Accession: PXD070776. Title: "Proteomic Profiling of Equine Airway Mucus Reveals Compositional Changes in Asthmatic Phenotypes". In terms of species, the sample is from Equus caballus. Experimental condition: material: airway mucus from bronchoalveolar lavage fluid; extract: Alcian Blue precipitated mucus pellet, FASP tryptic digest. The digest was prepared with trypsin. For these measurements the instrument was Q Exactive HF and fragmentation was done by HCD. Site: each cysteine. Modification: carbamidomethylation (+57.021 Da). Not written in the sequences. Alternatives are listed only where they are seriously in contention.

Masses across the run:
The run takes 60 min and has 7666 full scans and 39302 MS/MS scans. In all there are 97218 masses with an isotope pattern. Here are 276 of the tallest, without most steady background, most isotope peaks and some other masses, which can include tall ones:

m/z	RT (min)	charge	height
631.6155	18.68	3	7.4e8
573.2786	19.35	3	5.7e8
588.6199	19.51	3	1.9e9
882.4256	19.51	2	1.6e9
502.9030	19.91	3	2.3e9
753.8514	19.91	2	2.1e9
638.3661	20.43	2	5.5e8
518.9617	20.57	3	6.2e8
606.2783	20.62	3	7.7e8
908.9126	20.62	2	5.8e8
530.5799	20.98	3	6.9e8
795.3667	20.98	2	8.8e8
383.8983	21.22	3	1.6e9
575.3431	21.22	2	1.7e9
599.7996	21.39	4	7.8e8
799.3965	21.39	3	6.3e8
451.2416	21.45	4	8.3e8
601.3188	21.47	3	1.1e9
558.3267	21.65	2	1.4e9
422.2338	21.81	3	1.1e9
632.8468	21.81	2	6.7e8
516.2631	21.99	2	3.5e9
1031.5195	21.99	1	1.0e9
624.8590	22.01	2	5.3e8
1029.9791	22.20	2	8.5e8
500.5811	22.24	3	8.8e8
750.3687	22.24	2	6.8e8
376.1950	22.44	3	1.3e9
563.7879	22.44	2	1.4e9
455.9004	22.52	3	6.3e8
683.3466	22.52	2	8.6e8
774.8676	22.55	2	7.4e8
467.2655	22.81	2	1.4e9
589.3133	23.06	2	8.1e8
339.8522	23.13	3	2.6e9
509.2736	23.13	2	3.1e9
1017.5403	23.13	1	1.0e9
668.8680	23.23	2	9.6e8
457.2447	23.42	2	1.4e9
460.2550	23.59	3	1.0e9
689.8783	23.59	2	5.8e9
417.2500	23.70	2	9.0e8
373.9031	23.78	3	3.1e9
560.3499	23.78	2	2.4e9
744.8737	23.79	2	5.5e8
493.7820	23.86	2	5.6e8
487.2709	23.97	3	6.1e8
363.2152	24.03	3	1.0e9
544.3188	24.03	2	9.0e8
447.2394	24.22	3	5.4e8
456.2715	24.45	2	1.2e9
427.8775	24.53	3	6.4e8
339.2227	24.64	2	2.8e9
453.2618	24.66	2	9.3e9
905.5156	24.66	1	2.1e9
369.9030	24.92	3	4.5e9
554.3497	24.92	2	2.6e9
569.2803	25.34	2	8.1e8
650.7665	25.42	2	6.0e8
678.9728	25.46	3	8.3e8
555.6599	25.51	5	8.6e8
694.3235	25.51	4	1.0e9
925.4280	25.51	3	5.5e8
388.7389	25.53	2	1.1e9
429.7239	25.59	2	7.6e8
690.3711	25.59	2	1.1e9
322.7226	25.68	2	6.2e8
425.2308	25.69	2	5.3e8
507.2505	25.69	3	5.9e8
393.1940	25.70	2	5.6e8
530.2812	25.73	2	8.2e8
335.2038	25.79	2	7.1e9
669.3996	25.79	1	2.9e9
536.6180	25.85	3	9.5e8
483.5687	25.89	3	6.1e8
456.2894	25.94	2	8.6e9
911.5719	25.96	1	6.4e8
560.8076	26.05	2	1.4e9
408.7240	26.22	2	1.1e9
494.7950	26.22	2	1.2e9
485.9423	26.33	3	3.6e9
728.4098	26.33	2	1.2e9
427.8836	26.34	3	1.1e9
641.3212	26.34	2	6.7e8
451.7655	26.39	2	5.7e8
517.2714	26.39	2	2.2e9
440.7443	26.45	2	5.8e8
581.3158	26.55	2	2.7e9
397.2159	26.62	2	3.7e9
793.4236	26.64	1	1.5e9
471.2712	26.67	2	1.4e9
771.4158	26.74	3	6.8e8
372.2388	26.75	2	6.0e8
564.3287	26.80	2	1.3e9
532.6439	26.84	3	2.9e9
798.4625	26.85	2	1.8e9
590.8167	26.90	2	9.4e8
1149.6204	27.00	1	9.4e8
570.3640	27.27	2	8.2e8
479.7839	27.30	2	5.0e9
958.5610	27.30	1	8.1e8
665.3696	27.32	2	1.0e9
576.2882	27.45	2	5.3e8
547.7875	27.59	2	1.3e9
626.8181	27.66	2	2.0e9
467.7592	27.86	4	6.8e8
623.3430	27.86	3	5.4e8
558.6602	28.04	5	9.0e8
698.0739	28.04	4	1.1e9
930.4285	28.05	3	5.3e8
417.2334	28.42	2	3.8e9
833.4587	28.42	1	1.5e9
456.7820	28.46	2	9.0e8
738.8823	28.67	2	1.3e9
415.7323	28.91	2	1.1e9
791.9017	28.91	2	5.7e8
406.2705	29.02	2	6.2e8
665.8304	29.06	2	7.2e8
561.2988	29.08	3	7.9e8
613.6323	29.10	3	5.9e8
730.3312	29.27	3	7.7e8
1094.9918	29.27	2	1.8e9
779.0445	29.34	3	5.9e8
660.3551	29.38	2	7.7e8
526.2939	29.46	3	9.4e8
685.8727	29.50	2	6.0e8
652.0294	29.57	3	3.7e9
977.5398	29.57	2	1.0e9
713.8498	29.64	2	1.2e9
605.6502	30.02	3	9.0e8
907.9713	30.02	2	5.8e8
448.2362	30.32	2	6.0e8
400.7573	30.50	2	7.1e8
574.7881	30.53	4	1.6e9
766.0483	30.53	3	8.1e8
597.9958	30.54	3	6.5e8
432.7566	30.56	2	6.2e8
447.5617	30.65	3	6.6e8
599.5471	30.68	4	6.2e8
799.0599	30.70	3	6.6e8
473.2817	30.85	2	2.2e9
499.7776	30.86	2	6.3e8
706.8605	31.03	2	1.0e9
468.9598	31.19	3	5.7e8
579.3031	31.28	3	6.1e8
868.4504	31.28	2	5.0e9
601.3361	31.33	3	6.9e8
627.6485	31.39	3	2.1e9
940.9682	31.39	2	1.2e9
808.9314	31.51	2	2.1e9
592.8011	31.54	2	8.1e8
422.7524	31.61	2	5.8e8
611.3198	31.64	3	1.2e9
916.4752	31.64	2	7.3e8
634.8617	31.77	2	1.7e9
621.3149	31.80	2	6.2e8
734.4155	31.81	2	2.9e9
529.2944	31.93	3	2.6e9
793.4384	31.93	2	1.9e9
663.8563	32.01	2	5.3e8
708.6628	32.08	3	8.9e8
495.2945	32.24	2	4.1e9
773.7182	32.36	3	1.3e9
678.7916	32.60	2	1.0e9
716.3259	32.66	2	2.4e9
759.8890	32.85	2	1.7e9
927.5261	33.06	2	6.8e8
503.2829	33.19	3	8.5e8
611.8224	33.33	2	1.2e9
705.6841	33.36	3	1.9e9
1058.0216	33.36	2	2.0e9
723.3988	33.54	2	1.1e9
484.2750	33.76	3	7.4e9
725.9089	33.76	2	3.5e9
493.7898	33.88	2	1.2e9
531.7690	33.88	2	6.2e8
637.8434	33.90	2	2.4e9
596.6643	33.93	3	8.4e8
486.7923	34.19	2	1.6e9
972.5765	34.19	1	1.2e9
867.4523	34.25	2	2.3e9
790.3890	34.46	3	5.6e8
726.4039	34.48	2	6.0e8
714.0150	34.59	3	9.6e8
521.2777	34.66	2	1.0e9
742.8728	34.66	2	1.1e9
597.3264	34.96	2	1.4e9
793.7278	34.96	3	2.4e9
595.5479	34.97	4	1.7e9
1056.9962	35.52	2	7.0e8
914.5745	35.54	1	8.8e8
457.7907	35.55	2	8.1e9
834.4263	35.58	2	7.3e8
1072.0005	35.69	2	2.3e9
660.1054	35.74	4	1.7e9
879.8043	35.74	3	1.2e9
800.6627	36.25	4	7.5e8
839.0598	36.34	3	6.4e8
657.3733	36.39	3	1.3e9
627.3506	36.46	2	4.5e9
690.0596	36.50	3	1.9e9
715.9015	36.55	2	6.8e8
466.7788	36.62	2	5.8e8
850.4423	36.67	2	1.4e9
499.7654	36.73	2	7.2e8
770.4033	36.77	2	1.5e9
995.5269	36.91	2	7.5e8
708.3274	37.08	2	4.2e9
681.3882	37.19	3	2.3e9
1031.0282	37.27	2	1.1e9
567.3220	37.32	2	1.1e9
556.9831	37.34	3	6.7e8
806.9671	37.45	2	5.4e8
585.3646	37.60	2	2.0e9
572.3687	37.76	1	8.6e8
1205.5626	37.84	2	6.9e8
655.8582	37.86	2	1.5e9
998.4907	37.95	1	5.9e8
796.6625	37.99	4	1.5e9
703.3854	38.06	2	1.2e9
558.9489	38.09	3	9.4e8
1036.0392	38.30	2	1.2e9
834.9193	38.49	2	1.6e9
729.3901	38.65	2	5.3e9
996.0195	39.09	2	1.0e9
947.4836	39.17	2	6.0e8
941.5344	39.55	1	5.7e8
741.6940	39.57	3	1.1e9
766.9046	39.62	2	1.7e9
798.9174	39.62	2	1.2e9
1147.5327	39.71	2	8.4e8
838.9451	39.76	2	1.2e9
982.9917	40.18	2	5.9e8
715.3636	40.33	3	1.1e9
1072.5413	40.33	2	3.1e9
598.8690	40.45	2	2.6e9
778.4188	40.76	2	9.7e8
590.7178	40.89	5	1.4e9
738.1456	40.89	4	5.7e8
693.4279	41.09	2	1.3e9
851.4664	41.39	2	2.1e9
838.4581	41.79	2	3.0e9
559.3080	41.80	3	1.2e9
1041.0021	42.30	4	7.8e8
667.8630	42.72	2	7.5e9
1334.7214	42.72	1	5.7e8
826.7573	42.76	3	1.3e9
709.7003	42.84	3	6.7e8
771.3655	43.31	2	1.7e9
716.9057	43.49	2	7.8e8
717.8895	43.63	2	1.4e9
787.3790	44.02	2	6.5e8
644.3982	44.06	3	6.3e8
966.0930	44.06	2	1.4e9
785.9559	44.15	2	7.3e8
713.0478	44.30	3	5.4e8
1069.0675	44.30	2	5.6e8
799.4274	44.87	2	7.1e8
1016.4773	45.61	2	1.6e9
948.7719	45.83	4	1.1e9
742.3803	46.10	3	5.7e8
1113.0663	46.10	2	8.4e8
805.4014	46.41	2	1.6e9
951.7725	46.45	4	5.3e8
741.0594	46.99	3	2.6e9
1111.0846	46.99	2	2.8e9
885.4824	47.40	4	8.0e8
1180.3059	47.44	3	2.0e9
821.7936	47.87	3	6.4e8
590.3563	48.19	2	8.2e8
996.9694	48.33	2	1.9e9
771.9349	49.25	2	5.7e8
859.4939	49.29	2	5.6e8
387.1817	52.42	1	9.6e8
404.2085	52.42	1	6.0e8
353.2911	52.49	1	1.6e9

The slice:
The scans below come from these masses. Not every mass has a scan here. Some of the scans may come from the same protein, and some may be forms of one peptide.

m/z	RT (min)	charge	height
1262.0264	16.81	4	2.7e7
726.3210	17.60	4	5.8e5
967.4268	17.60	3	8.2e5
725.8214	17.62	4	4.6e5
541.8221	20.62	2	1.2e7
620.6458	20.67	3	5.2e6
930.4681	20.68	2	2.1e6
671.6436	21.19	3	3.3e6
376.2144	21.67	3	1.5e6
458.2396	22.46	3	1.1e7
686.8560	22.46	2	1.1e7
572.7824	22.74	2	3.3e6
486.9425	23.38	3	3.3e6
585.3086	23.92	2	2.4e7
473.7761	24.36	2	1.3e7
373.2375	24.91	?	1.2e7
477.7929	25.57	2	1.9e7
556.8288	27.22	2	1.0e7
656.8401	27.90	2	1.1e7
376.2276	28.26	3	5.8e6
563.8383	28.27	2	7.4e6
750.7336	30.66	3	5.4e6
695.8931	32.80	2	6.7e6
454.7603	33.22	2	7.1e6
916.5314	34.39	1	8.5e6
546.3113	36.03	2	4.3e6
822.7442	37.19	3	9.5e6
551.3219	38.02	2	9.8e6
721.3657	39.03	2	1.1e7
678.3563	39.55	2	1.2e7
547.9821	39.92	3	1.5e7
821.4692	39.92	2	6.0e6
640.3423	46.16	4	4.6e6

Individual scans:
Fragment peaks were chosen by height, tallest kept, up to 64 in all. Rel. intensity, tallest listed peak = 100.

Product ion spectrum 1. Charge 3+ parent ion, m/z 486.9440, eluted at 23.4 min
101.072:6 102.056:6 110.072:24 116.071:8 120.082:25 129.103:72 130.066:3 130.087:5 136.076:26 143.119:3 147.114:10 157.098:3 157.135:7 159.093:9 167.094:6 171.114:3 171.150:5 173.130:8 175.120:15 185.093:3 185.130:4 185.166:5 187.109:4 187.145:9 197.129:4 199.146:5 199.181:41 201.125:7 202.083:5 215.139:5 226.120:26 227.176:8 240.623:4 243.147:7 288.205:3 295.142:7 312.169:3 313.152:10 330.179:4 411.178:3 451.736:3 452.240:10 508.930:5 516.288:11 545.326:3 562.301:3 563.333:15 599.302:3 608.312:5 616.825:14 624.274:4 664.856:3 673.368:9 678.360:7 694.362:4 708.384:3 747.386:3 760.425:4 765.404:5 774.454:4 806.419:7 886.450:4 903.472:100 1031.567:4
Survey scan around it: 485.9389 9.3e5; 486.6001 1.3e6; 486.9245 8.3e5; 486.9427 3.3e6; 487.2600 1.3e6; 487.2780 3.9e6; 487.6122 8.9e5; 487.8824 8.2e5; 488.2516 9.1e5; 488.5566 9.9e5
Putative peptide: ILSNKPQDFQIR
Confidence: 99%
Peak identities: y1+ (175.120) | y2+ (288.205) | y4+ (563.333) | y5+ (678.360) | y6+ (806.419) | y7+ (903.472) | y7++ (452.240) | y8+ (1031.567) | y8++ (516.288) | y10++ (616.825) | y11++ (673.368) | b2+ (227.176) | y4-H2O+ (545.326) | y7-NH3+ (886.450) | y10-NH3++ (608.312) | y11-NH3++ (664.856) | a2+ (199.181) | int LS-CO (173.130) | int LS (201.125) | int SN (202.083) | int PQ (226.120) | int NK (243.147) | int SNK-H2O (312.169) | int SNK (330.179) | Imm-Q (101.072) | Imm-F (120.082)

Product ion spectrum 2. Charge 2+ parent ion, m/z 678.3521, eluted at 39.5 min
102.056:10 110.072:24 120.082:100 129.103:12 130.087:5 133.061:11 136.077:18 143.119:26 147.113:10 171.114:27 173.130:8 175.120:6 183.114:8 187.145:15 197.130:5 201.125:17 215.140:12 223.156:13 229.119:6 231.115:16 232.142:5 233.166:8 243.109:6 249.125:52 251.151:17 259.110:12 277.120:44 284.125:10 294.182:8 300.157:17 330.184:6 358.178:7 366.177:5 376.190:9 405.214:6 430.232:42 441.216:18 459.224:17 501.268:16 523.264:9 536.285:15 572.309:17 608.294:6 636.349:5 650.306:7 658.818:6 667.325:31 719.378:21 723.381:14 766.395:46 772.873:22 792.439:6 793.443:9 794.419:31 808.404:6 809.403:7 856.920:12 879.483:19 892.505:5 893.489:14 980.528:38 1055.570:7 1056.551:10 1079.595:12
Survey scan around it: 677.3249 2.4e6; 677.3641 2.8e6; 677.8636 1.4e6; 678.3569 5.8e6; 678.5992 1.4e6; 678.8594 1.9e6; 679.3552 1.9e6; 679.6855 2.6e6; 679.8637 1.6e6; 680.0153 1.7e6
Putative peptide: EFVTIVMNQFK
Confidence: 90%
Peak identities: y1+ (147.113) | y2+ (294.182) | y4+ (536.285) | y5+ (667.325) | y6+ (766.395) | y7+ (879.483) | y8+ (980.528) | y9+ (1079.595) | b2+ (277.120) | b3+ (376.190) | y1-H2O+ (129.103) | y1-NH3+ (130.087) | y3-NH3+ (405.214) | y5-NH3+ (650.306) | b2-H2O+ (259.110) | b3-H2O+ (358.178) | b4-H2O+ (459.224) | b5-H2O+ (572.309) | a1+ (102.056) | a2+ (249.125) | int VT-CO (173.130) | int VT-H2O (183.114) | int TI-CO (187.145) | int TI-H2O (197.130) | int VT (201.125) | int TI (215.140) | int NQ (243.109) | Imm-F (120.082)

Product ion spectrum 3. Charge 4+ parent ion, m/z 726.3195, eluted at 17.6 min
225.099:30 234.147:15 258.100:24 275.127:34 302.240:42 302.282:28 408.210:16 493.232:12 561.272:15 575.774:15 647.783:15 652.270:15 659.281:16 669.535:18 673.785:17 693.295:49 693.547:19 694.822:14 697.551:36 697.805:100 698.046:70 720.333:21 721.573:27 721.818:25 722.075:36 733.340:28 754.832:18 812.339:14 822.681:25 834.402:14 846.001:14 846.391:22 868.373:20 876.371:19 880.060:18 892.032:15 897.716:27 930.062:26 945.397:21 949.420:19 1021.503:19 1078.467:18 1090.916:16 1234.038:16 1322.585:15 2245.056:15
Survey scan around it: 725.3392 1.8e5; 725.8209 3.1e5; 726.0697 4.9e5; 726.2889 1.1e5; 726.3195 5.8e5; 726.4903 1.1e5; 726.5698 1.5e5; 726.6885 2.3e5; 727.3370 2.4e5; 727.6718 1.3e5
Putative peptide: LPSHSFEVDHEDADKDEDTTSHSSSK picked at isotope +2
Confidence: 90%
Peak identities: y2+ (234.147) | y4+ (408.210) | y7+ (733.340) | y8+ (834.402) | y9+ (949.420) | y10+ (1078.467) | y16++ (876.371) | y22+++ (822.681) | y23+++ (868.373) | y25++++ (697.551) | p-NH3++++ (721.573) | y25++++ M+1 (697.805) | p-NH3++++ M+1 (721.818) | p-NH3++++ M+2 (722.075)

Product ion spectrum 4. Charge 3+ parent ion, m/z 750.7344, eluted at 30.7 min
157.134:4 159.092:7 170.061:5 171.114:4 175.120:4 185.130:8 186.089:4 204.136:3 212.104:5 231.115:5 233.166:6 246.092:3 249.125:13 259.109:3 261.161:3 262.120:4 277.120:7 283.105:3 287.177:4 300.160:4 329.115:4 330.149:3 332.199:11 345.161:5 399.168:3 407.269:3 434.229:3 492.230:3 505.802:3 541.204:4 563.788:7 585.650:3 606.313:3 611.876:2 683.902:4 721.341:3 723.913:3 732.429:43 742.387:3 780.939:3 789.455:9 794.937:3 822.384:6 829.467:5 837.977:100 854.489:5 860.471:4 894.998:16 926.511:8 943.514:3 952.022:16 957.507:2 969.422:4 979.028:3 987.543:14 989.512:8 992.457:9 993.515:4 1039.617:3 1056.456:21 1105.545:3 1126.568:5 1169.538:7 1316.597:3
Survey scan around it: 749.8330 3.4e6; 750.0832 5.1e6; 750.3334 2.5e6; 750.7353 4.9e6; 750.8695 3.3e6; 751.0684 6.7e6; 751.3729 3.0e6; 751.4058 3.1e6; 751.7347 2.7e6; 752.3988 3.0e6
Putative peptide: EFANNPNPGSLVRPINQLGGR
Confidence: 99%
Peak identities: y1+ (175.120) | y8+ (854.489) | y9++ (505.802) | y11++ (611.876) | y13++ (683.902) | y14++ (732.429) | y15++ (789.455) | y16++ (837.977) | y17++ (894.998) | y18++ (952.022) | y19++ (987.543) | b2+ (277.120) | y14-NH3++ (723.913) | y15-NH3++ (780.939) | y16-NH3++ (829.467) | y18-NH3++ (943.514) | y19-NH3++ (979.028) | b2-H2O+ (259.109) | b3-H2O+ (330.149) | a2+ (249.125) | int LG (171.114) | int AN (186.089) | int NP (212.104)
Probable second peptide in the scan: IAFLSM(ox)TDATTEGK/2 at m/z 750.87, with b2+ (185.130) | y2+ (204.136) | b3+ (332.199) | y4+ (434.229) | y6+ (606.313) | y7+ (721.341) | y8+ (822.384) | y9+ (969.422) | y10+ (1056.456) | y11+ (1169.538)

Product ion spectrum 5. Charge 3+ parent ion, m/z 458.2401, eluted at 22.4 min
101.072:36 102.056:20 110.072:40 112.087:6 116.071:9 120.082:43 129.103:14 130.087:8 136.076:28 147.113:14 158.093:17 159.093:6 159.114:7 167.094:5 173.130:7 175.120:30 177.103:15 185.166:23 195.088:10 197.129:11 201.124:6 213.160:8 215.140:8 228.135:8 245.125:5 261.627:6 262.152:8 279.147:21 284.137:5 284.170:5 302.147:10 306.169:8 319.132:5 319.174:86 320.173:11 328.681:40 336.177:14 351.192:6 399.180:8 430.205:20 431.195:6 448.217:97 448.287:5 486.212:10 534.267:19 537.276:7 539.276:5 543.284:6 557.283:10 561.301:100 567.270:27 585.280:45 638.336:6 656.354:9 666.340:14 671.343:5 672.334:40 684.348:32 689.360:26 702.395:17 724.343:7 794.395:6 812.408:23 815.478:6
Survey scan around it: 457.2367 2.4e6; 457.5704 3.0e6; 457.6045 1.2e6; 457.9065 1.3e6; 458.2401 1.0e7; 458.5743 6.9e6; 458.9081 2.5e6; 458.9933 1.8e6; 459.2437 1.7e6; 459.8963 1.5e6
Putative peptide: GFGHSVVQLEGSR
Confidence: 99%
Peak identities: y1+ (175.120) | y2+ (262.152) | y3+ (319.174) | y4+ (448.217) | y5+ (561.301) | y6+ (689.360) | b4+ (399.180) | b5+ (486.212) | b6+ (585.280) | b7+ (684.348) | b8+ (812.408) | y1-NH3+ (158.093) | y2-NH3+ (245.125) | y3-NH3+ (302.147) | y4-H2O+ (430.205) | y4-NH3+ (431.195) | y6-H2O+ (671.343) | y6-NH3+ (672.334) | y6-H2O++ (336.177) | b6-H2O+ (567.270) | b6-H2O++ (284.137) | b7-H2O+ (666.340) | b8-H2O+ (794.395) | a2+ (177.103) | a6+ (557.283) | a7+ (656.354) | int GH-CO (167.094) | int GH (195.088) | int VQ (228.135) | Imm-Q (101.072) | Imm-E (102.056) | Imm-H (110.072) | Imm-R-NH3 (112.087) | Imm-F (120.082)

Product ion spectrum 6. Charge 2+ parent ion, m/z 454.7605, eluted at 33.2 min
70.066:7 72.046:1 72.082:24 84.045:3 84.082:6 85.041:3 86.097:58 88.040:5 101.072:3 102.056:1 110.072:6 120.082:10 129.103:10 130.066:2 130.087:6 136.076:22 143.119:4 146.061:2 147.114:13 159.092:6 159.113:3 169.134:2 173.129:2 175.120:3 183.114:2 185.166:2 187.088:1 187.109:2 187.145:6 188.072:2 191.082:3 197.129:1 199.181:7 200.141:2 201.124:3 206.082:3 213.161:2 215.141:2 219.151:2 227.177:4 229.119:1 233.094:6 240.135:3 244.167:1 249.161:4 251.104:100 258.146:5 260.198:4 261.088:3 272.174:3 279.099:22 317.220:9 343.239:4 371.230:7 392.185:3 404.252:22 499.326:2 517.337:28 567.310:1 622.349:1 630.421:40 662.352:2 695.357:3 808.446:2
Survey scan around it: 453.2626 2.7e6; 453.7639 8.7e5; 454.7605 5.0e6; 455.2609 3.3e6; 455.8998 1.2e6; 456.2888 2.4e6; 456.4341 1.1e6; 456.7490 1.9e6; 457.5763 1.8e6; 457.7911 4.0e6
Putative peptide: DYLLSGLK
Confidence: 99%
Peak identities: y1+ (147.114) | y2+ (260.198) | y3+ (317.220) | y4+ (404.252) | y5+ (517.337) | y6+ (630.421) | b2+ (279.099) | b3+ (392.185) | y1-H2O+ (129.103) | y1-NH3+ (130.087) | y5-H2O+ (499.326) | b2-H2O+ (261.088) | a1+ (88.040) | a2+ (251.104) | int LS-CO (173.129) | int LS-H2O (183.114) | int LL-CO (199.181) | int LS (201.124) | int LL (227.177) | int LSG-H2O (240.135) | int LSG (258.146) | int LLSG (371.230) | Imm-K-NH3 (84.082) | Imm-L/I (86.097) | Imm-Y (136.076)

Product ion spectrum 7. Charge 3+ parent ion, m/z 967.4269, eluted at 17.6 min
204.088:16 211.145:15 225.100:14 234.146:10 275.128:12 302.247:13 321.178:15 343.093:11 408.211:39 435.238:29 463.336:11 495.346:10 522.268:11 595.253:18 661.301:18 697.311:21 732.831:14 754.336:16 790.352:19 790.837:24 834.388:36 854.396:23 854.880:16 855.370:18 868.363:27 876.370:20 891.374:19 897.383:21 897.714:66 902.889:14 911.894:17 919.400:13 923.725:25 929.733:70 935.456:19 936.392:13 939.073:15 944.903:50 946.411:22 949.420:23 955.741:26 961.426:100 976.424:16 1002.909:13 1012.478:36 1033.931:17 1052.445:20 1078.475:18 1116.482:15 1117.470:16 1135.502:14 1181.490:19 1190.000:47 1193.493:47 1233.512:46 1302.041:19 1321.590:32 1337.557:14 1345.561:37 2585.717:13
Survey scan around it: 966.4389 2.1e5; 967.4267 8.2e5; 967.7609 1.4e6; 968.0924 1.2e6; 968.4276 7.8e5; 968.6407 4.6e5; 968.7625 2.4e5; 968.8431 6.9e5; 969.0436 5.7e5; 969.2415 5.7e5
Putative peptide: LPSHSFEVDHEDADKDEDTTSHSSSK
Confidence: 99%
Peak identities: y2+ (234.146) | y3+ (321.178) | y4+ (408.211) | y8+ (834.388) | y9+ (949.420) | y10+ (1078.475) | y11+ (1193.493) | y12+ (1321.590) | y12++ (661.301) | y14++ (754.336) | y16++ (876.370) | y17++ (944.903) | y20++ (1116.482) | y21++ (1190.000) | y22++ (1233.512) | y23++ (1302.041) | y23+++ (868.363) | y24++ (1345.561) | y24+++ (897.383) | y25+++ (929.733) | b2+ (211.145) | b4+ (435.238) | b5+ (522.268) | b9+ (1012.478) | b12++ (697.311) | b13++ (732.831) | b14++ (790.352) | b15++ (854.396) | b16++ (911.894) | b17++ (976.424) | b18++ (1033.931) | y17-NH3++ (936.392) | y21-NH3++ (1181.490) | b16-H2O++ (902.889) | p-H2O+++ (961.426) | int SH (225.100)

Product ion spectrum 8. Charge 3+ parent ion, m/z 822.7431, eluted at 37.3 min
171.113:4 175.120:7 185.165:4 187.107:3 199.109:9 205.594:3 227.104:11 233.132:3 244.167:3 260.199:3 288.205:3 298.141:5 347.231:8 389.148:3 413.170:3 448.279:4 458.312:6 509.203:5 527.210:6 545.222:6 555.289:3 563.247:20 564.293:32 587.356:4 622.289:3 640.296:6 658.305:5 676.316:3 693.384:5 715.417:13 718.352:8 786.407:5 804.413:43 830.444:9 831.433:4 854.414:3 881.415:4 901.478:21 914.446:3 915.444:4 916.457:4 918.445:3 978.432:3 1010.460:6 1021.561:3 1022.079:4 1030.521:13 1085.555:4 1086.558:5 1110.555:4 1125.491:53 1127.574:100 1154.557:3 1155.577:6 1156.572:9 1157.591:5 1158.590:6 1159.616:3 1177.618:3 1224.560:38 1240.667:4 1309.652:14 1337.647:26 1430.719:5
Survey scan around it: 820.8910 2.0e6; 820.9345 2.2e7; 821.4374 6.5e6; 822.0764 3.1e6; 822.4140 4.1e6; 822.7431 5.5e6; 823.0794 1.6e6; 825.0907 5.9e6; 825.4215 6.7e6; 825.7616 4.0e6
Putative peptide: FGDRLEYEDVIPEADQEGIIR picked at isotope +2
Confidence: 99%
Peak identities: y1+ (175.120) | y2+ (288.205) | y4+ (458.312) | y5+ (587.356) | y6+ (715.417) | y7+ (830.444) | y8+ (901.478) | y9+ (1030.521) | y10+ (1127.574) | y10++ (564.293) | y11+ (1240.667) | b6+ (718.352) | b7+ (881.415) | b8+ (1010.460) | b9+ (1125.491) | b9++ (563.247) | b10+ (1224.560) | b11+ (1337.647) | y10-NH3+ (1110.555) | y10-H2O++ (555.289) | a11+ (1309.652) | int GI (171.113) | int PE-CO (199.109) | int PE (227.104) | int PEA (298.141) | int PEAD (413.170)

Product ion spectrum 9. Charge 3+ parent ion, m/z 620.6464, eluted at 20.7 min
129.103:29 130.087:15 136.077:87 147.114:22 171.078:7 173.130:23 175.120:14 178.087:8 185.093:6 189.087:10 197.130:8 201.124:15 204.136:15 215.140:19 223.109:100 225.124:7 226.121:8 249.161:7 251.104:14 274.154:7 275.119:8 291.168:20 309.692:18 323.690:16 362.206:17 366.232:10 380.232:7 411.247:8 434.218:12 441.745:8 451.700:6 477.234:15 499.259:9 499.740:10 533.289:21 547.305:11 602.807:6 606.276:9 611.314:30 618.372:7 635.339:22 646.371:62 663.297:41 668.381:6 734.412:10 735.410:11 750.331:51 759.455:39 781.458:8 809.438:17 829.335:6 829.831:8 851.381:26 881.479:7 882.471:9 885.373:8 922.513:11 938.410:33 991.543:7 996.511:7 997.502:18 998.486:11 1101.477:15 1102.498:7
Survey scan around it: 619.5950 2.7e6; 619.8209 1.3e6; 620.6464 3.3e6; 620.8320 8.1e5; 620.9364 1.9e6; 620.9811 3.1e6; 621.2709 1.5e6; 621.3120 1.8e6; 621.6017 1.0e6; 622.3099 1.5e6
Putative peptide: IPAHQVLYSTSGEDASGK
Confidence: 99%
Peak identities: y1+ (147.114) | y2+ (204.136) | y3+ (291.168) | y4+ (362.206) | y5+ (477.234) | y6+ (606.276) | y7+ (663.297) | y8+ (750.331) | y9+ (851.381) | y10+ (938.410) | y11+ (1101.477) | b5+ (547.305) | b5++ (274.154) | b6+ (646.371) | b6++ (323.690) | b7+ (759.455) | b7++ (380.232) | b8+ (922.513) | y1-H2O+ (129.103) | y1-NH3+ (130.087) | b9-H2O+ (991.543) | a6+ (618.372) | int ST-H2O (171.078) | int ST (189.087) | int YS-CO (223.109) | int YS (251.104) | int PAHQ (434.218) | int PAHQV (533.289) | Imm-Y (136.077)

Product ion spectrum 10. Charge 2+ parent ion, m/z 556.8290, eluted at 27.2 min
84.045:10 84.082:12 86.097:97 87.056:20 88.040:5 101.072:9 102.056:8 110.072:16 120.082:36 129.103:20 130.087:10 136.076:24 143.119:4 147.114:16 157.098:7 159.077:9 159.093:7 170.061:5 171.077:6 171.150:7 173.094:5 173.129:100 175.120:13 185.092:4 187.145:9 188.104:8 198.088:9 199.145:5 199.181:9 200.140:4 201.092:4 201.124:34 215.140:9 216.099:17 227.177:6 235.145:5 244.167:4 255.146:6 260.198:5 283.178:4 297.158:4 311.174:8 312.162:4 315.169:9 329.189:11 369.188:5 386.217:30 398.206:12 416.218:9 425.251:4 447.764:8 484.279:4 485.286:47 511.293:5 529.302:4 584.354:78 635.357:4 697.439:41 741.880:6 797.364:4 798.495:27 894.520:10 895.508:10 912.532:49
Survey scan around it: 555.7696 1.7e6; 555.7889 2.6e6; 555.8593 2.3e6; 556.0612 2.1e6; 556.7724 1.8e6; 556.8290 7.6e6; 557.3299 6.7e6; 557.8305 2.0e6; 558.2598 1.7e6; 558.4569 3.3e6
Putative peptide: SLNTLVVGGPR
Confidence: 99%
Peak identities: y1+ (175.120) | y4+ (386.217) | y5+ (485.286) | y6+ (584.354) | y7+ (697.439) | y8+ (798.495) | y9+ (912.532) | b2+ (201.124) | b3+ (315.169) | b4+ (416.218) | b5+ (529.302) | y2-NH3+ (255.146) | y4-NH3+ (369.188) | y9-H2O+ (894.520) | y9-NH3+ (895.508) | y9-H2O++ (447.764) | b3-H2O+ (297.158) | b4-H2O+ (398.206) | b5-H2O+ (511.293) | a2+ (173.129) | int VG-CO (129.103) | int VG (157.098) | int VV-CO (171.150) | int TL-CO (187.145) | int NT-CO (188.104) | int NT-H2O (198.088) | int VV (199.145) | int TL (215.140) | int NT (216.099) | int VGGP (311.174) | Imm-L/I (86.097) | Imm-N (87.056)

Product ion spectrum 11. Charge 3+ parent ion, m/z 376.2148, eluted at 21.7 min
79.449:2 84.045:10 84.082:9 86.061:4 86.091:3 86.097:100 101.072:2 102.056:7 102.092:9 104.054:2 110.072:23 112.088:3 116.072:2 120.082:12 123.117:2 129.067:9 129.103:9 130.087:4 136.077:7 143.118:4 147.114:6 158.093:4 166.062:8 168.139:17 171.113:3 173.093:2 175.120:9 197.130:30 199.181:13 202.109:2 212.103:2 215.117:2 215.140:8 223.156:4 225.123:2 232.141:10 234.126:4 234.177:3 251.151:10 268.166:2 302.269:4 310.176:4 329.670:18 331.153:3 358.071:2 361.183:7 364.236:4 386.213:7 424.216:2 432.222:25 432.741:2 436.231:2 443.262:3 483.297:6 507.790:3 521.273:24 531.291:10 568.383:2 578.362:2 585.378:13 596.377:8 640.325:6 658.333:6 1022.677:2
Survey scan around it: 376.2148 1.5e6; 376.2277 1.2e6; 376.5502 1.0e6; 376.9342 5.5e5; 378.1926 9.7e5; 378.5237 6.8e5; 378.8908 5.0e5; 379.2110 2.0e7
Putative peptide: EIIIHPNYK
Confidence: 99%
Peak identities: y1+ (147.114) | y2+ (310.176) | y3+ (424.216) | y4+ (521.273) | y5+ (658.333) | y5++ (329.670) | y6++ (386.213) | y1-H2O+ (129.103) | y1-NH3+ (130.087) | b2-H2O+ (225.123) | a1+ (102.056) | a2+ (215.140) | int PN (212.103) | int IH-CO (223.156) | int IH (251.151) | int IIH (364.236) | Imm-E-H2O (84.045) | Imm-K-NH3 (84.082) | Imm-L/I (86.097) | Imm-H (110.072) | Imm-Y (136.077)
Probable second peptide in the scan: SKLPGIVAEGR/3 at m/z 376.23, with y1+ (175.120) | y2+ (232.141) | y3+ (361.183) | y4+ (432.222) | b5+ (483.297) | y5+ (531.291) | b6+ (596.377)

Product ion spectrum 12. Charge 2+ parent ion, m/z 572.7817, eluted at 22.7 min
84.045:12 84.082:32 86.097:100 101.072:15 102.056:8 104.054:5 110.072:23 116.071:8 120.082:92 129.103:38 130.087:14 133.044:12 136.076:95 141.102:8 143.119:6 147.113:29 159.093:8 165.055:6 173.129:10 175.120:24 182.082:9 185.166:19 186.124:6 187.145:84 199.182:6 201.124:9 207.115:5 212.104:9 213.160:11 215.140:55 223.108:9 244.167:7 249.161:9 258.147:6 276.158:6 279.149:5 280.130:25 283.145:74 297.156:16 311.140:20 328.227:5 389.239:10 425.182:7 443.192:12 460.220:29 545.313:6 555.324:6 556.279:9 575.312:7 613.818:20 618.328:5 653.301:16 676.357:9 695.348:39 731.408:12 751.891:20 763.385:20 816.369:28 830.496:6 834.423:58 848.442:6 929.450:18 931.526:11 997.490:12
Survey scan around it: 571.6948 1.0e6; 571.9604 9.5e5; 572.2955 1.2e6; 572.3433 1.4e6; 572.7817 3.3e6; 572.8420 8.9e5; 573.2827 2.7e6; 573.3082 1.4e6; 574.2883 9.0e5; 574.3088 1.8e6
Putative peptide: FYASTGELEK
Confidence: 99%
Peak identities: y1+ (147.113) | y2+ (276.158) | y3+ (389.239) | y5+ (575.312) | y6+ (676.357) | y7+ (763.385) | y8+ (834.423) | y9+ (997.490) | b2+ (311.140) | y1-H2O+ (129.103) | y1-NH3+ (130.087) | y2-H2O+ (258.147) | y5-H2O++ (279.149) | a2+ (283.145) | Imm-E-H2O (84.045) | Imm-K-NH3 (84.082) | Imm-L/I (86.097) | Imm-E (102.056) | Imm-F (120.082) | Imm-Y (136.076)

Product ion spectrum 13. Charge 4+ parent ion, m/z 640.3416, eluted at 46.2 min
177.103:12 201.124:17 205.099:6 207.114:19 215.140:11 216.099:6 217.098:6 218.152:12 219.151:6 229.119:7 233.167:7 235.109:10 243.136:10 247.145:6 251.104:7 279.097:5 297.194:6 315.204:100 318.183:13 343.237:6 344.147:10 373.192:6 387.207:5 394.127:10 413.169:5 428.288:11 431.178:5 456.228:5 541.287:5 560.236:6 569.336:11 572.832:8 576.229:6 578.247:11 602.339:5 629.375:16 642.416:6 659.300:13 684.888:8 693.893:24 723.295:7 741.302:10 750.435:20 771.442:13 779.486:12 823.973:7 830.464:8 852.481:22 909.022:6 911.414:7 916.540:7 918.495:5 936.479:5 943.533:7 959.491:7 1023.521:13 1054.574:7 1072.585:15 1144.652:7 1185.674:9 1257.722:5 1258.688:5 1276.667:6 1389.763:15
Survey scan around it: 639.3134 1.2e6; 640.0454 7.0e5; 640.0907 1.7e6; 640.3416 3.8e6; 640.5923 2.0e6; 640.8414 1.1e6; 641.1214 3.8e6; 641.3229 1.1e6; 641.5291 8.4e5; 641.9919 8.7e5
Putative peptide: FSLDDYLGFLELDLHHTIIPAK picked at isotope +1
Confidence: 99%
Peak identities: y2+ (218.152) | y3+ (315.204) | y4+ (428.288) | y6+ (642.416) | y7+ (779.486) | y8+ (916.540) | y10+ (1144.652) | y10++ (572.832) | y11+ (1257.722) | y11++ (629.375) | y12++ (693.893) | y13++ (750.435) | y14++ (823.973) | y15++ (852.481) | y16++ (909.022) | b2+ (235.109) | b5+ (578.247) | b6+ (741.302) | b8+ (911.414) | y2-NH3+ (201.124) | y3-H2O+ (297.194) | y12-H2O++ (684.888) | b2-H2O+ (217.098) | b5-H2O+ (560.236) | b6-H2O+ (723.295) | a2+ (207.114) | int GF-CO (177.103) | int GF (205.099) | int TI (215.140) | int LD (229.119) | int LE (243.136) | int DY-CO (251.104) | int DY (279.097) | int LGF (318.183) | int LDD (344.147) | int DDY (394.127) | int SLDD (431.178)

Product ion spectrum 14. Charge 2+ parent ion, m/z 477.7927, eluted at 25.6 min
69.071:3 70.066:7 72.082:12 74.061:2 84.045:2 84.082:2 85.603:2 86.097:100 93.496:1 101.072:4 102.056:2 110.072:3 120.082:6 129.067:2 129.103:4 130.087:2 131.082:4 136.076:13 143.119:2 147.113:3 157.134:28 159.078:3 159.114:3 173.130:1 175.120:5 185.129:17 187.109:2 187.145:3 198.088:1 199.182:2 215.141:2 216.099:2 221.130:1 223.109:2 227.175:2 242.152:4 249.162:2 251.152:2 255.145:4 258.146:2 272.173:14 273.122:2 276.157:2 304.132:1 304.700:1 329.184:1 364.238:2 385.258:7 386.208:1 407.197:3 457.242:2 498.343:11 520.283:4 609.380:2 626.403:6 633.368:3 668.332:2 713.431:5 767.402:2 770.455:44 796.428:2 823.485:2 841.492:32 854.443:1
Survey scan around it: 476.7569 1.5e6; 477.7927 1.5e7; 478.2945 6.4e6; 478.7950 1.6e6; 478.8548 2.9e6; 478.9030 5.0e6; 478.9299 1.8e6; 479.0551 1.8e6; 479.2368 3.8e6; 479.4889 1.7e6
Putative peptide: IAGSQLLPR
Confidence: 99%
Peak identities: y1+ (175.120) | y2+ (272.173) | y3+ (385.258) | y4+ (498.343) | y5+ (626.403) | y6+ (713.431) | y7+ (770.455) | y8+ (841.492) | b2+ (185.129) | b3+ (242.152) | b4+ (329.184) | b5+ (457.242) | y2-NH3+ (255.145) | y5-NH3+ (609.380) | y8-H2O+ (823.485) | a2+ (157.134) | int AG (129.067) | int SQ-H2O (198.088) | int LL-CO (199.182) | int SQ (216.099) | int LL (227.175) | int GSQ (273.122) | int GSQL (386.208) | Imm-P (70.066) | Imm-Q-NH3 (84.045) | Imm-L/I (86.097) | Imm-Q (101.072)

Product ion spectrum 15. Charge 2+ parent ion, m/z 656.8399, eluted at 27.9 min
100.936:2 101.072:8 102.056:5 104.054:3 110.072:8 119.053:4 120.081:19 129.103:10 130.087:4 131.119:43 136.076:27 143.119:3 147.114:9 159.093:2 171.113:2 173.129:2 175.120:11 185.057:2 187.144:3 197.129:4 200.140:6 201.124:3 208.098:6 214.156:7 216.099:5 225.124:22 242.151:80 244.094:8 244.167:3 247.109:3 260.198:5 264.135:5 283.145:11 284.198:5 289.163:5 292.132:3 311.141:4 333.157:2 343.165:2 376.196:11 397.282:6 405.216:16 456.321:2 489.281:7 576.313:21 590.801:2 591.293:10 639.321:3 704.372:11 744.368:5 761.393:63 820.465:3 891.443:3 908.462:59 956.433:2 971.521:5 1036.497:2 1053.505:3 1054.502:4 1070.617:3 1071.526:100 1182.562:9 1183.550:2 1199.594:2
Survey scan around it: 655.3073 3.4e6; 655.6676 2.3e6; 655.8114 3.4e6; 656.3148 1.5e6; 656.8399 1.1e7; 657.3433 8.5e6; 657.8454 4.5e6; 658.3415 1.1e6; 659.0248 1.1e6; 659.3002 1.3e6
Putative peptide: LQYFGQSLSGGR
Confidence: 99%
Peak identities: y1+ (175.120) | y3+ (289.163) | y4+ (376.196) | y5+ (489.281) | y6+ (576.313) | y7+ (704.372) | y8+ (761.393) | y9+ (908.462) | y10+ (1071.526) | y11+ (1199.594) | b2+ (242.151) | b3+ (405.216) | y8-NH3+ (744.368) | y9-NH3+ (891.443) | y10-NH3+ (1054.502) | y11-NH3+ (1182.562) | b2-NH3+ (225.124) | b5-H2O+ (591.293) | a2+ (214.156) | int SL-CO (173.129) | int SL (201.124) | int QS (216.099) | int QY-CO (264.135) | int YF-CO (283.145) | int QY (292.132) | int YF (311.141) | int FGQ (333.157) | Imm-Q (101.072) | Imm-F (120.081) | Imm-Y (136.076)

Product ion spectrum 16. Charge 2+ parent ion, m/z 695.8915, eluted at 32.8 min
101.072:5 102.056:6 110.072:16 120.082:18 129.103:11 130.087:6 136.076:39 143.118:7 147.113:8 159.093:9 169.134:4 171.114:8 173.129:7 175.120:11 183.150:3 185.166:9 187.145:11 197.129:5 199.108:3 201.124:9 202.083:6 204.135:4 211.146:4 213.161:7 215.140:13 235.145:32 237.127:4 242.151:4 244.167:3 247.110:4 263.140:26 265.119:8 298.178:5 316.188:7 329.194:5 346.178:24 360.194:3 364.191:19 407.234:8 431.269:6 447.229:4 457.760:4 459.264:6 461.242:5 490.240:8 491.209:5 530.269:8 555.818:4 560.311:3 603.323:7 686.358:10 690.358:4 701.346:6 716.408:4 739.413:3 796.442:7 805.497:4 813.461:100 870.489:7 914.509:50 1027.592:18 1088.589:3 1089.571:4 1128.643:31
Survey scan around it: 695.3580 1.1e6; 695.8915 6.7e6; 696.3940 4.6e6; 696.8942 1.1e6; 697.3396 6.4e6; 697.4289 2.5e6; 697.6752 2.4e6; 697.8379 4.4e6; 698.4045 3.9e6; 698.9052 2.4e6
Putative peptide: VYTITPLLSNNR
Confidence: 99%
Peak identities: y1+ (175.120) | y4+ (490.240) | y5+ (603.323) | y6+ (716.408) | y7+ (813.461) | y7++ (407.234) | y8+ (914.509) | y8++ (457.760) | y9+ (1027.592) | y10+ (1128.643) | b2+ (263.140) | b3+ (364.191) | y7-NH3+ (796.442) | y10-H2O++ (555.818) | b3-H2O+ (346.178) | b4-H2O+ (459.264) | b5-H2O+ (560.311) | a2+ (235.145) | int TP-CO (171.114) | int LS-CO (173.129) | int PL-CO (183.150) | int TI-CO (187.145) | int TI-H2O (197.129) | int TP (199.108) | int LS (201.124) | int SN (202.083) | int PL (211.146) | int TI (215.140) | int YT-H2O (247.110) | int YT (265.119) | int TIT-H2O (298.178) | int TIT (316.188) | Imm-Y (136.076)

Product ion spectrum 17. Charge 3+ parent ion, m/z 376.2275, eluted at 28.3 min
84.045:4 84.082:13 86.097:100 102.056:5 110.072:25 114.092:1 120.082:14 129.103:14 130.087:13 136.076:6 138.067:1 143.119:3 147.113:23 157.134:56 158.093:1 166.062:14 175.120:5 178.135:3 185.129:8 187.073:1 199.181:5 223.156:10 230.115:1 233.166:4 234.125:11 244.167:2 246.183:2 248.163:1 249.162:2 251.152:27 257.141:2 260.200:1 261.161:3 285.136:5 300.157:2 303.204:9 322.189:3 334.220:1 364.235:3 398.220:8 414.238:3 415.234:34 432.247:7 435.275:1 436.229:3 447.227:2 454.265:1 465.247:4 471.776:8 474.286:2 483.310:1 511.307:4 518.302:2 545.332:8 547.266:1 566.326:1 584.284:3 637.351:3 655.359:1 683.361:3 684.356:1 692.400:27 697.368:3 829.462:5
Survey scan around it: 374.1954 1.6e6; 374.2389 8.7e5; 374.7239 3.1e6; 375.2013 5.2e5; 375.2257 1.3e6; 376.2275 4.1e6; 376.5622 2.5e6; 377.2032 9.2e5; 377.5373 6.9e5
Putative peptide: AILHFIEGVK
Confidence: 99%
Peak identities: y1+ (147.113) | y2+ (246.183) | y3+ (303.204) | y4+ (432.247) | y5+ (545.332) | y6+ (692.400) | y7+ (829.462) | y7++ (415.234) | y8++ (471.776) | b2+ (185.129) | b4+ (435.275) | y1-H2O+ (129.103) | y1-NH3+ (130.087) | y4-H2O+ (414.238) | a2+ (157.134) | int EG (187.073) | int LH-CO (223.156) | int FI-CO (233.166) | int LH (251.152) | int HF-CO (257.141) | int FI (261.161) | int HF (285.136) | int IEG (300.157) | int ILH (364.235) | int LHF (398.220) | int FIEG (447.227) | int ILHF (511.307) | Imm-E-H2O (84.045) | Imm-K-NH3 (84.082) | Imm-L/I (86.097) | Imm-E (102.056) | Imm-H (110.072) | Imm-F (120.082)

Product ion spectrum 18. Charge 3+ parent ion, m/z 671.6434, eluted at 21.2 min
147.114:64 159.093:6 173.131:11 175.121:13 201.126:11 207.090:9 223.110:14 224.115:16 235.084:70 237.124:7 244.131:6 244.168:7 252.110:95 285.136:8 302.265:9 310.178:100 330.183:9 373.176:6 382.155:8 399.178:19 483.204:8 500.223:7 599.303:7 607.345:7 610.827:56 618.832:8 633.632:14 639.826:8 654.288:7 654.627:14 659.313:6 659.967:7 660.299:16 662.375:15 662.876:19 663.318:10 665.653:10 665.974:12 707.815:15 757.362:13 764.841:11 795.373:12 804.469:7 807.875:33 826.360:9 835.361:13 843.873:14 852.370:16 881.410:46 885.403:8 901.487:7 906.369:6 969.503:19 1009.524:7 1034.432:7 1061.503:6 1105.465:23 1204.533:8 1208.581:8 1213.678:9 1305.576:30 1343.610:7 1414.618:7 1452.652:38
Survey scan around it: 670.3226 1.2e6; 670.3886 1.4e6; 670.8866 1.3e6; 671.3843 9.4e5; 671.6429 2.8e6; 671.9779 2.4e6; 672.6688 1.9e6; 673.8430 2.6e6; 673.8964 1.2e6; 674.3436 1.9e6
Putative peptide: NHFTVAQNERFDEDYK
Confidence: 90%
Peak identities: y1+ (147.114) | y2+ (310.178) | y10+ (1343.610) | y11+ (1414.618) | y11++ (707.815) | y12++ (757.362) | y13++ (807.875) | y14++ (881.410) | y15+++ (633.632) | b2+ (252.110) | b3+ (399.178) | b4+ (500.223) | b5+ (599.303) | b14++ (852.370) | b2-NH3+ (235.084) | b3-NH3+ (382.155) | b4-NH3+ (483.204) | b14-NH3++ (843.873) | a2+ (224.115) | p-NH3+++ (665.974) | int TV-CO (173.131) | int TV (201.126) | int HF (285.136)

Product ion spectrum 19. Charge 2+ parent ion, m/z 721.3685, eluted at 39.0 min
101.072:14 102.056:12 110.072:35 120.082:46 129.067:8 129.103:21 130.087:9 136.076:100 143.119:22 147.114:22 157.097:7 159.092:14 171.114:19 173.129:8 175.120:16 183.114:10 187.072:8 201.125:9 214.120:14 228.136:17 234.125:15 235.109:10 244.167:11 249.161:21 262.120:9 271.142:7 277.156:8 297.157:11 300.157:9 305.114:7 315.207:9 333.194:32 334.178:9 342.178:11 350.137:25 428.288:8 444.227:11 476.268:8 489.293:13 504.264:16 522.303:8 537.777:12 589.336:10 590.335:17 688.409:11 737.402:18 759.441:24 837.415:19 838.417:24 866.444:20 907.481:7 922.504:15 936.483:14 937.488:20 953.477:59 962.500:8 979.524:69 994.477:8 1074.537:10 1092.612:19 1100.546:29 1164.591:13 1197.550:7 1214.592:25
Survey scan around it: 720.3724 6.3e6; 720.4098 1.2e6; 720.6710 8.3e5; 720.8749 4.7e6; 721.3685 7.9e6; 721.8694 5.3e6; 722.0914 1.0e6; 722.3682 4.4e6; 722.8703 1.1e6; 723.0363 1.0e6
Putative peptide: DAYLGYAVEVVSR
Confidence: 99%
Peak identities: y1+ (175.120) | y5+ (589.336) | y6+ (688.409) | y7+ (759.441) | y8+ (922.504) | y9+ (979.524) | y10+ (1092.612) | b2+ (187.072) | b3+ (350.137) | y9-NH3+ (962.500) | int AVE (300.157) | int YLG (334.178) | Imm-E (102.056) | Imm-Y (136.076)
Probable second peptide in the scan: AGVNFSEFTGVWK/2 at m/z 721.36, with b2+ (129.067) | y1+ (147.114) | b3+ (228.136) | y2+ (333.194) | b4+ (342.178) | y5+ (590.335) | y6+ (737.402) | y7+ (866.444) | y8+ (953.477) | y9+ (1100.546) | y10+ (1214.592)

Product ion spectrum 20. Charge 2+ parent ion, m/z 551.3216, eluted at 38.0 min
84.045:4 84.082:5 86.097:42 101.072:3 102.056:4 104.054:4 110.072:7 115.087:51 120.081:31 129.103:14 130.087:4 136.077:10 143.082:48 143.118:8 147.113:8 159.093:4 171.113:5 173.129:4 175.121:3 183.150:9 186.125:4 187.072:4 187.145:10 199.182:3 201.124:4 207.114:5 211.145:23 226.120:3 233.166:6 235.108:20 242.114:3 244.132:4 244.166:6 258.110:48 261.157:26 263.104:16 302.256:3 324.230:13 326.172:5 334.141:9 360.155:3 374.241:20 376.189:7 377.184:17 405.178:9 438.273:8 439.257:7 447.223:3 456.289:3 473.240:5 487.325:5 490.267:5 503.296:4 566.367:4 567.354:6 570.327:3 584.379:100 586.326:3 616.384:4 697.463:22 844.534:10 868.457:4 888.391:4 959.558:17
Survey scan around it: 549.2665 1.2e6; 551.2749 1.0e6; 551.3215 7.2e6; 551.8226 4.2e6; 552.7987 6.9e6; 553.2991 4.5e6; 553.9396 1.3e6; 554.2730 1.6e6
Putative peptide: AADFLPLLNK
Confidence: 99%
Peak identities: y1+ (147.113) | y2+ (261.157) | y3+ (374.241) | y4+ (487.325) | y5+ (584.379) | y6+ (697.463) | y7+ (844.534) | y8+ (959.558) | b2+ (143.082) | b3+ (258.110) | b4+ (405.178) | y1-H2O+ (129.103) | y1-NH3+ (130.087) | y2-NH3+ (244.132) | y5-NH3+ (567.354) | a2+ (115.087) | a4+ (377.184) | int LP-CO (183.150) | int AD (187.072) | int LP (211.145) | int DF-CO (235.108) | int DF (263.104) | int LPL (324.230) | int ADF (334.141) | int DFL (376.189) | int PLLN (438.273) | int ADFL (447.223) | int DFLP (473.240) | Imm-K-NH3 (84.082) | Imm-L/I (86.097) | Imm-F (120.081)

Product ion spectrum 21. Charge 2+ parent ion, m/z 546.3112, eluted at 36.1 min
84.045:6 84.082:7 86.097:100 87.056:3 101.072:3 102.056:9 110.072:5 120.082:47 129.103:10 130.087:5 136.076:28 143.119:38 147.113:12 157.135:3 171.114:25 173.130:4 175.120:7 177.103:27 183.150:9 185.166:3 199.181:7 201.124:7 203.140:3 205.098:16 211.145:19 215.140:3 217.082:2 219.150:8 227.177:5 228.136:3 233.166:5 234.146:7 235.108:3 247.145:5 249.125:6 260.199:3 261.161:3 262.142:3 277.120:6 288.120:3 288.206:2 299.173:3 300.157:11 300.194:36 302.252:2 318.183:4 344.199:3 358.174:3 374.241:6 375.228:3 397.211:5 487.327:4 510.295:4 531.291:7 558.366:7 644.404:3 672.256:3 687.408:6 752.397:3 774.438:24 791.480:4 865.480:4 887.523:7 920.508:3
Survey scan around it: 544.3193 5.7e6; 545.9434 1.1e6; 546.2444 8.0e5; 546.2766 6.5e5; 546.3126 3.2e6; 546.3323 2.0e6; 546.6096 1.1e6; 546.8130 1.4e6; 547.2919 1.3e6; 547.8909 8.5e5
Putative peptide: GFLSEALNLK
Confidence: 99%
Peak identities: y1+ (147.113) | y2+ (260.199) | y3+ (374.241) | y4+ (487.327) | y5+ (558.366) | y6+ (687.408) | y7+ (774.438) | y8+ (887.523) | b2+ (205.098) | b3+ (318.183) | y1-H2O+ (129.103) | y1-NH3+ (130.087) | a2+ (177.103) | int LS-CO (173.130) | int LS (201.124) | int SE (217.082) | int LN (228.136) | int FL-CO (233.166) | int FL (261.161) | int SEA (288.120) | int ALN (299.173) | Imm-E-H2O (84.045) | Imm-K-NH3 (84.082) | Imm-L/I (86.097) | Imm-N (87.056) | Imm-E (102.056) | Imm-F (120.082)

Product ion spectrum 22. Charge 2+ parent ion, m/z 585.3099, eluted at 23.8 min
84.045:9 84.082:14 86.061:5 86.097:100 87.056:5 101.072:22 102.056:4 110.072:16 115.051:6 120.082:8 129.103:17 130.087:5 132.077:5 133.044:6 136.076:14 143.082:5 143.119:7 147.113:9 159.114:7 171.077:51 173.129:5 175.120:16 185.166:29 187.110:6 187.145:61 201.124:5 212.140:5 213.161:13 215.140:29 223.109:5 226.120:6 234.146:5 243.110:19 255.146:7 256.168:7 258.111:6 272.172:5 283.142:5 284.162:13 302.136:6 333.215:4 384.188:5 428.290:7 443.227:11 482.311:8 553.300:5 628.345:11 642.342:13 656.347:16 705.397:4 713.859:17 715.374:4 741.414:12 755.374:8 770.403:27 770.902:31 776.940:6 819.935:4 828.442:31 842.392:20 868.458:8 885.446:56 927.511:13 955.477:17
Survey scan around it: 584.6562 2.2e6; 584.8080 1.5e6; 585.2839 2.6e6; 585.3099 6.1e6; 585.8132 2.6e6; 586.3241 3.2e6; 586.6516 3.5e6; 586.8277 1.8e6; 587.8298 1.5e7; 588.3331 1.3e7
Putative peptide: GGQVSVCPLPR
Confidence: 99%
Peak identities: y1+ (175.120) | y2+ (272.172) | y4+ (482.311) | y5+ (642.342) | y6+ (741.414) | y7+ (828.442) | y8+ (927.511) | b2+ (115.051) | b3+ (243.110) | y2-NH3+ (255.146) | a2+ (87.056) | Imm-Q-NH3 (84.045) | Imm-L/I (86.097) | Imm-Q (101.072) | Imm-C(cam) (133.044)

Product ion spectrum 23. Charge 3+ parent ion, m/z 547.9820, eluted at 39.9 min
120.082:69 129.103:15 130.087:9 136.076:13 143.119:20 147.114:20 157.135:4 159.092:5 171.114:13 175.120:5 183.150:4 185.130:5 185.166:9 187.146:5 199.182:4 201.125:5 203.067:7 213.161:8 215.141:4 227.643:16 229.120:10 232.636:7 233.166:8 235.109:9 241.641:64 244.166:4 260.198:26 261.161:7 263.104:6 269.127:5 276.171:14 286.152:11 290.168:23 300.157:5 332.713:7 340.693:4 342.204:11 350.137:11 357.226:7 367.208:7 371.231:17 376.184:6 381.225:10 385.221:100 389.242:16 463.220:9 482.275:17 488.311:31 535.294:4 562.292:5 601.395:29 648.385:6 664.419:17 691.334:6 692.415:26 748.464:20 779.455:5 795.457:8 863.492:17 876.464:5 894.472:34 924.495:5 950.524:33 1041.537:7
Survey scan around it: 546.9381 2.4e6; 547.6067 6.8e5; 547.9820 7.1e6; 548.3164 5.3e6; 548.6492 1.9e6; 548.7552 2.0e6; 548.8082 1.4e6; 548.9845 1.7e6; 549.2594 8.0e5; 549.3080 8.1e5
Putative peptide: ERVPPLSDFLVELK
Confidence: 99%
Peak identities: y1+ (147.114) | y2+ (260.198) | y3+ (389.242) | y4+ (488.311) | y5+ (601.395) | y6+ (748.464) | y7+ (863.492) | y8+ (950.524) | b2+ (286.152) | b3+ (385.221) | b4+ (482.275) | b4++ (241.641) | b5++ (290.168) | b6+ (692.415) | b8+ (894.472) | b9+ (1041.537) | y1-H2O+ (129.103) | y1-NH3+ (130.087) | y3-H2O+ (371.231) | b2-NH3+ (269.127) | b3-H2O+ (367.208) | b4-H2O++ (232.636) | b7-H2O++ (381.225) | b8-H2O+ (876.464) | a3+ (357.226) | a6+ (664.419) | int LV-CO (185.166) | int LS (201.125) | int SD (203.067) | int LV (213.161) | int VE (229.120) | int FL-CO (233.166) | int DF-CO (235.109) | int FL (261.161) | int DF (263.104) | int LVE (342.204) | int SDF (350.137) | int LSDF (463.220) | Imm-F (120.082)

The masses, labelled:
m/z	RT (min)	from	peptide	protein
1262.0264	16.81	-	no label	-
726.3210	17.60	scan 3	LPSHSFEVDHEDADKDEDTTSHSSSK picked at isotope +2	DOCK10
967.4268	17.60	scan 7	LPSHSFEVDHEDADKDEDTTSHSSSK	DOCK10
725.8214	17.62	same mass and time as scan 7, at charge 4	LPSHSFEVDHEDADKDEDTTSHSSSK	DOCK10
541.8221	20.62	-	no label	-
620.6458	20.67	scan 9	IPAHQVLYSTSGEDASGK	MYOF
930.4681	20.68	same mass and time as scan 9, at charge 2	IPAHQVLYSTSGEDASGK	MYOF
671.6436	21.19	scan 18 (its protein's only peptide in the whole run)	NHFTVAQNERFDEDYK	SULT1C4 (rests on one peptide)
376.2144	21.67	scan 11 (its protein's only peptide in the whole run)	EIIIHPNYK	KLKB1 (rests on one peptide)
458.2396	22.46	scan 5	GFGHSVVQLEGSR	ITGAM
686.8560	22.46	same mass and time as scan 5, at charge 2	GFGHSVVQLEGSR	ITGAM
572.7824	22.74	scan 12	FYASTGELEK	MYOF
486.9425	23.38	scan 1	ILSNKPQDFQIR	MYOF
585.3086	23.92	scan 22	GGQVSVCPLPR	ITGAM
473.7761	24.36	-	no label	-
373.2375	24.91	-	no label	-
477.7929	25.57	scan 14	IAGSQLLPR	ITGAM
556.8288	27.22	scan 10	SLNTLVVGGPR	ITGAM
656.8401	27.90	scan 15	LQYFGQSLSGGR	ITGAM
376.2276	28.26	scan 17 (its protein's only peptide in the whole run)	AILHFIEGVK	IFIT2 (rests on one peptide)
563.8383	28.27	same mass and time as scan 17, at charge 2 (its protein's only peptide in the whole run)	AILHFIEGVK	IFIT2 (rests on one peptide)
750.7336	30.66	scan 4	EFANNPNPGSLVRPINQLGGR	ITGAM
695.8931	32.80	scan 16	VYTITPLLSNNR	ARRB2
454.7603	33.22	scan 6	DYLLSGLK	RP2
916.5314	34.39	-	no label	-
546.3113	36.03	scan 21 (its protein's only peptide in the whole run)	GFLSEALNLK	EPHX2 (rests on one peptide)
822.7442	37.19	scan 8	FGDRLEYEDVIPEADQEGIIR picked at isotope +2	ITGAM
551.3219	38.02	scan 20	AADFLPLLNK	RP2
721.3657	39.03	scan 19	DAYLGYAVEVVSR	ITGAM
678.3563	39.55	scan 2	EFVTIVMNQFK	ITGAM
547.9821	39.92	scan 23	ERVPPLSDFLVELK	ITGAM
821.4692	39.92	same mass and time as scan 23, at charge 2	ERVPPLSDFLVELK	ITGAM
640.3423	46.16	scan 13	FSLDDYLGFLELDLHHTIIPAK picked at isotope +1	MYOF

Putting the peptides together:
- Scans 1, 9, 12 and 13: 4 peptides of Myoferlin (MYOF, A0A9L0RZW6). These scans cover residues 224-235, 824-841, 1490-1499 and 1926-1947 of its 2094 residues.
- Scans 2, 4, 5, 8, 10, 14, 15, 19, 22 and 23: 10 peptides of Integrin subunit alpha M (ITGAM, F7ASK6). These scans cover residues 61-73, 199-209, 232-252, 290-310, 429-441, 516-526, 599-619, 816-826 and 1024-1037 of its 1170 residues.
- Scans 6 and 20: 2 peptides of Protein XRP2 (RP2, A0A9L0SHH2). These scans cover residues 47-54 and 293-302 of its 358 residues.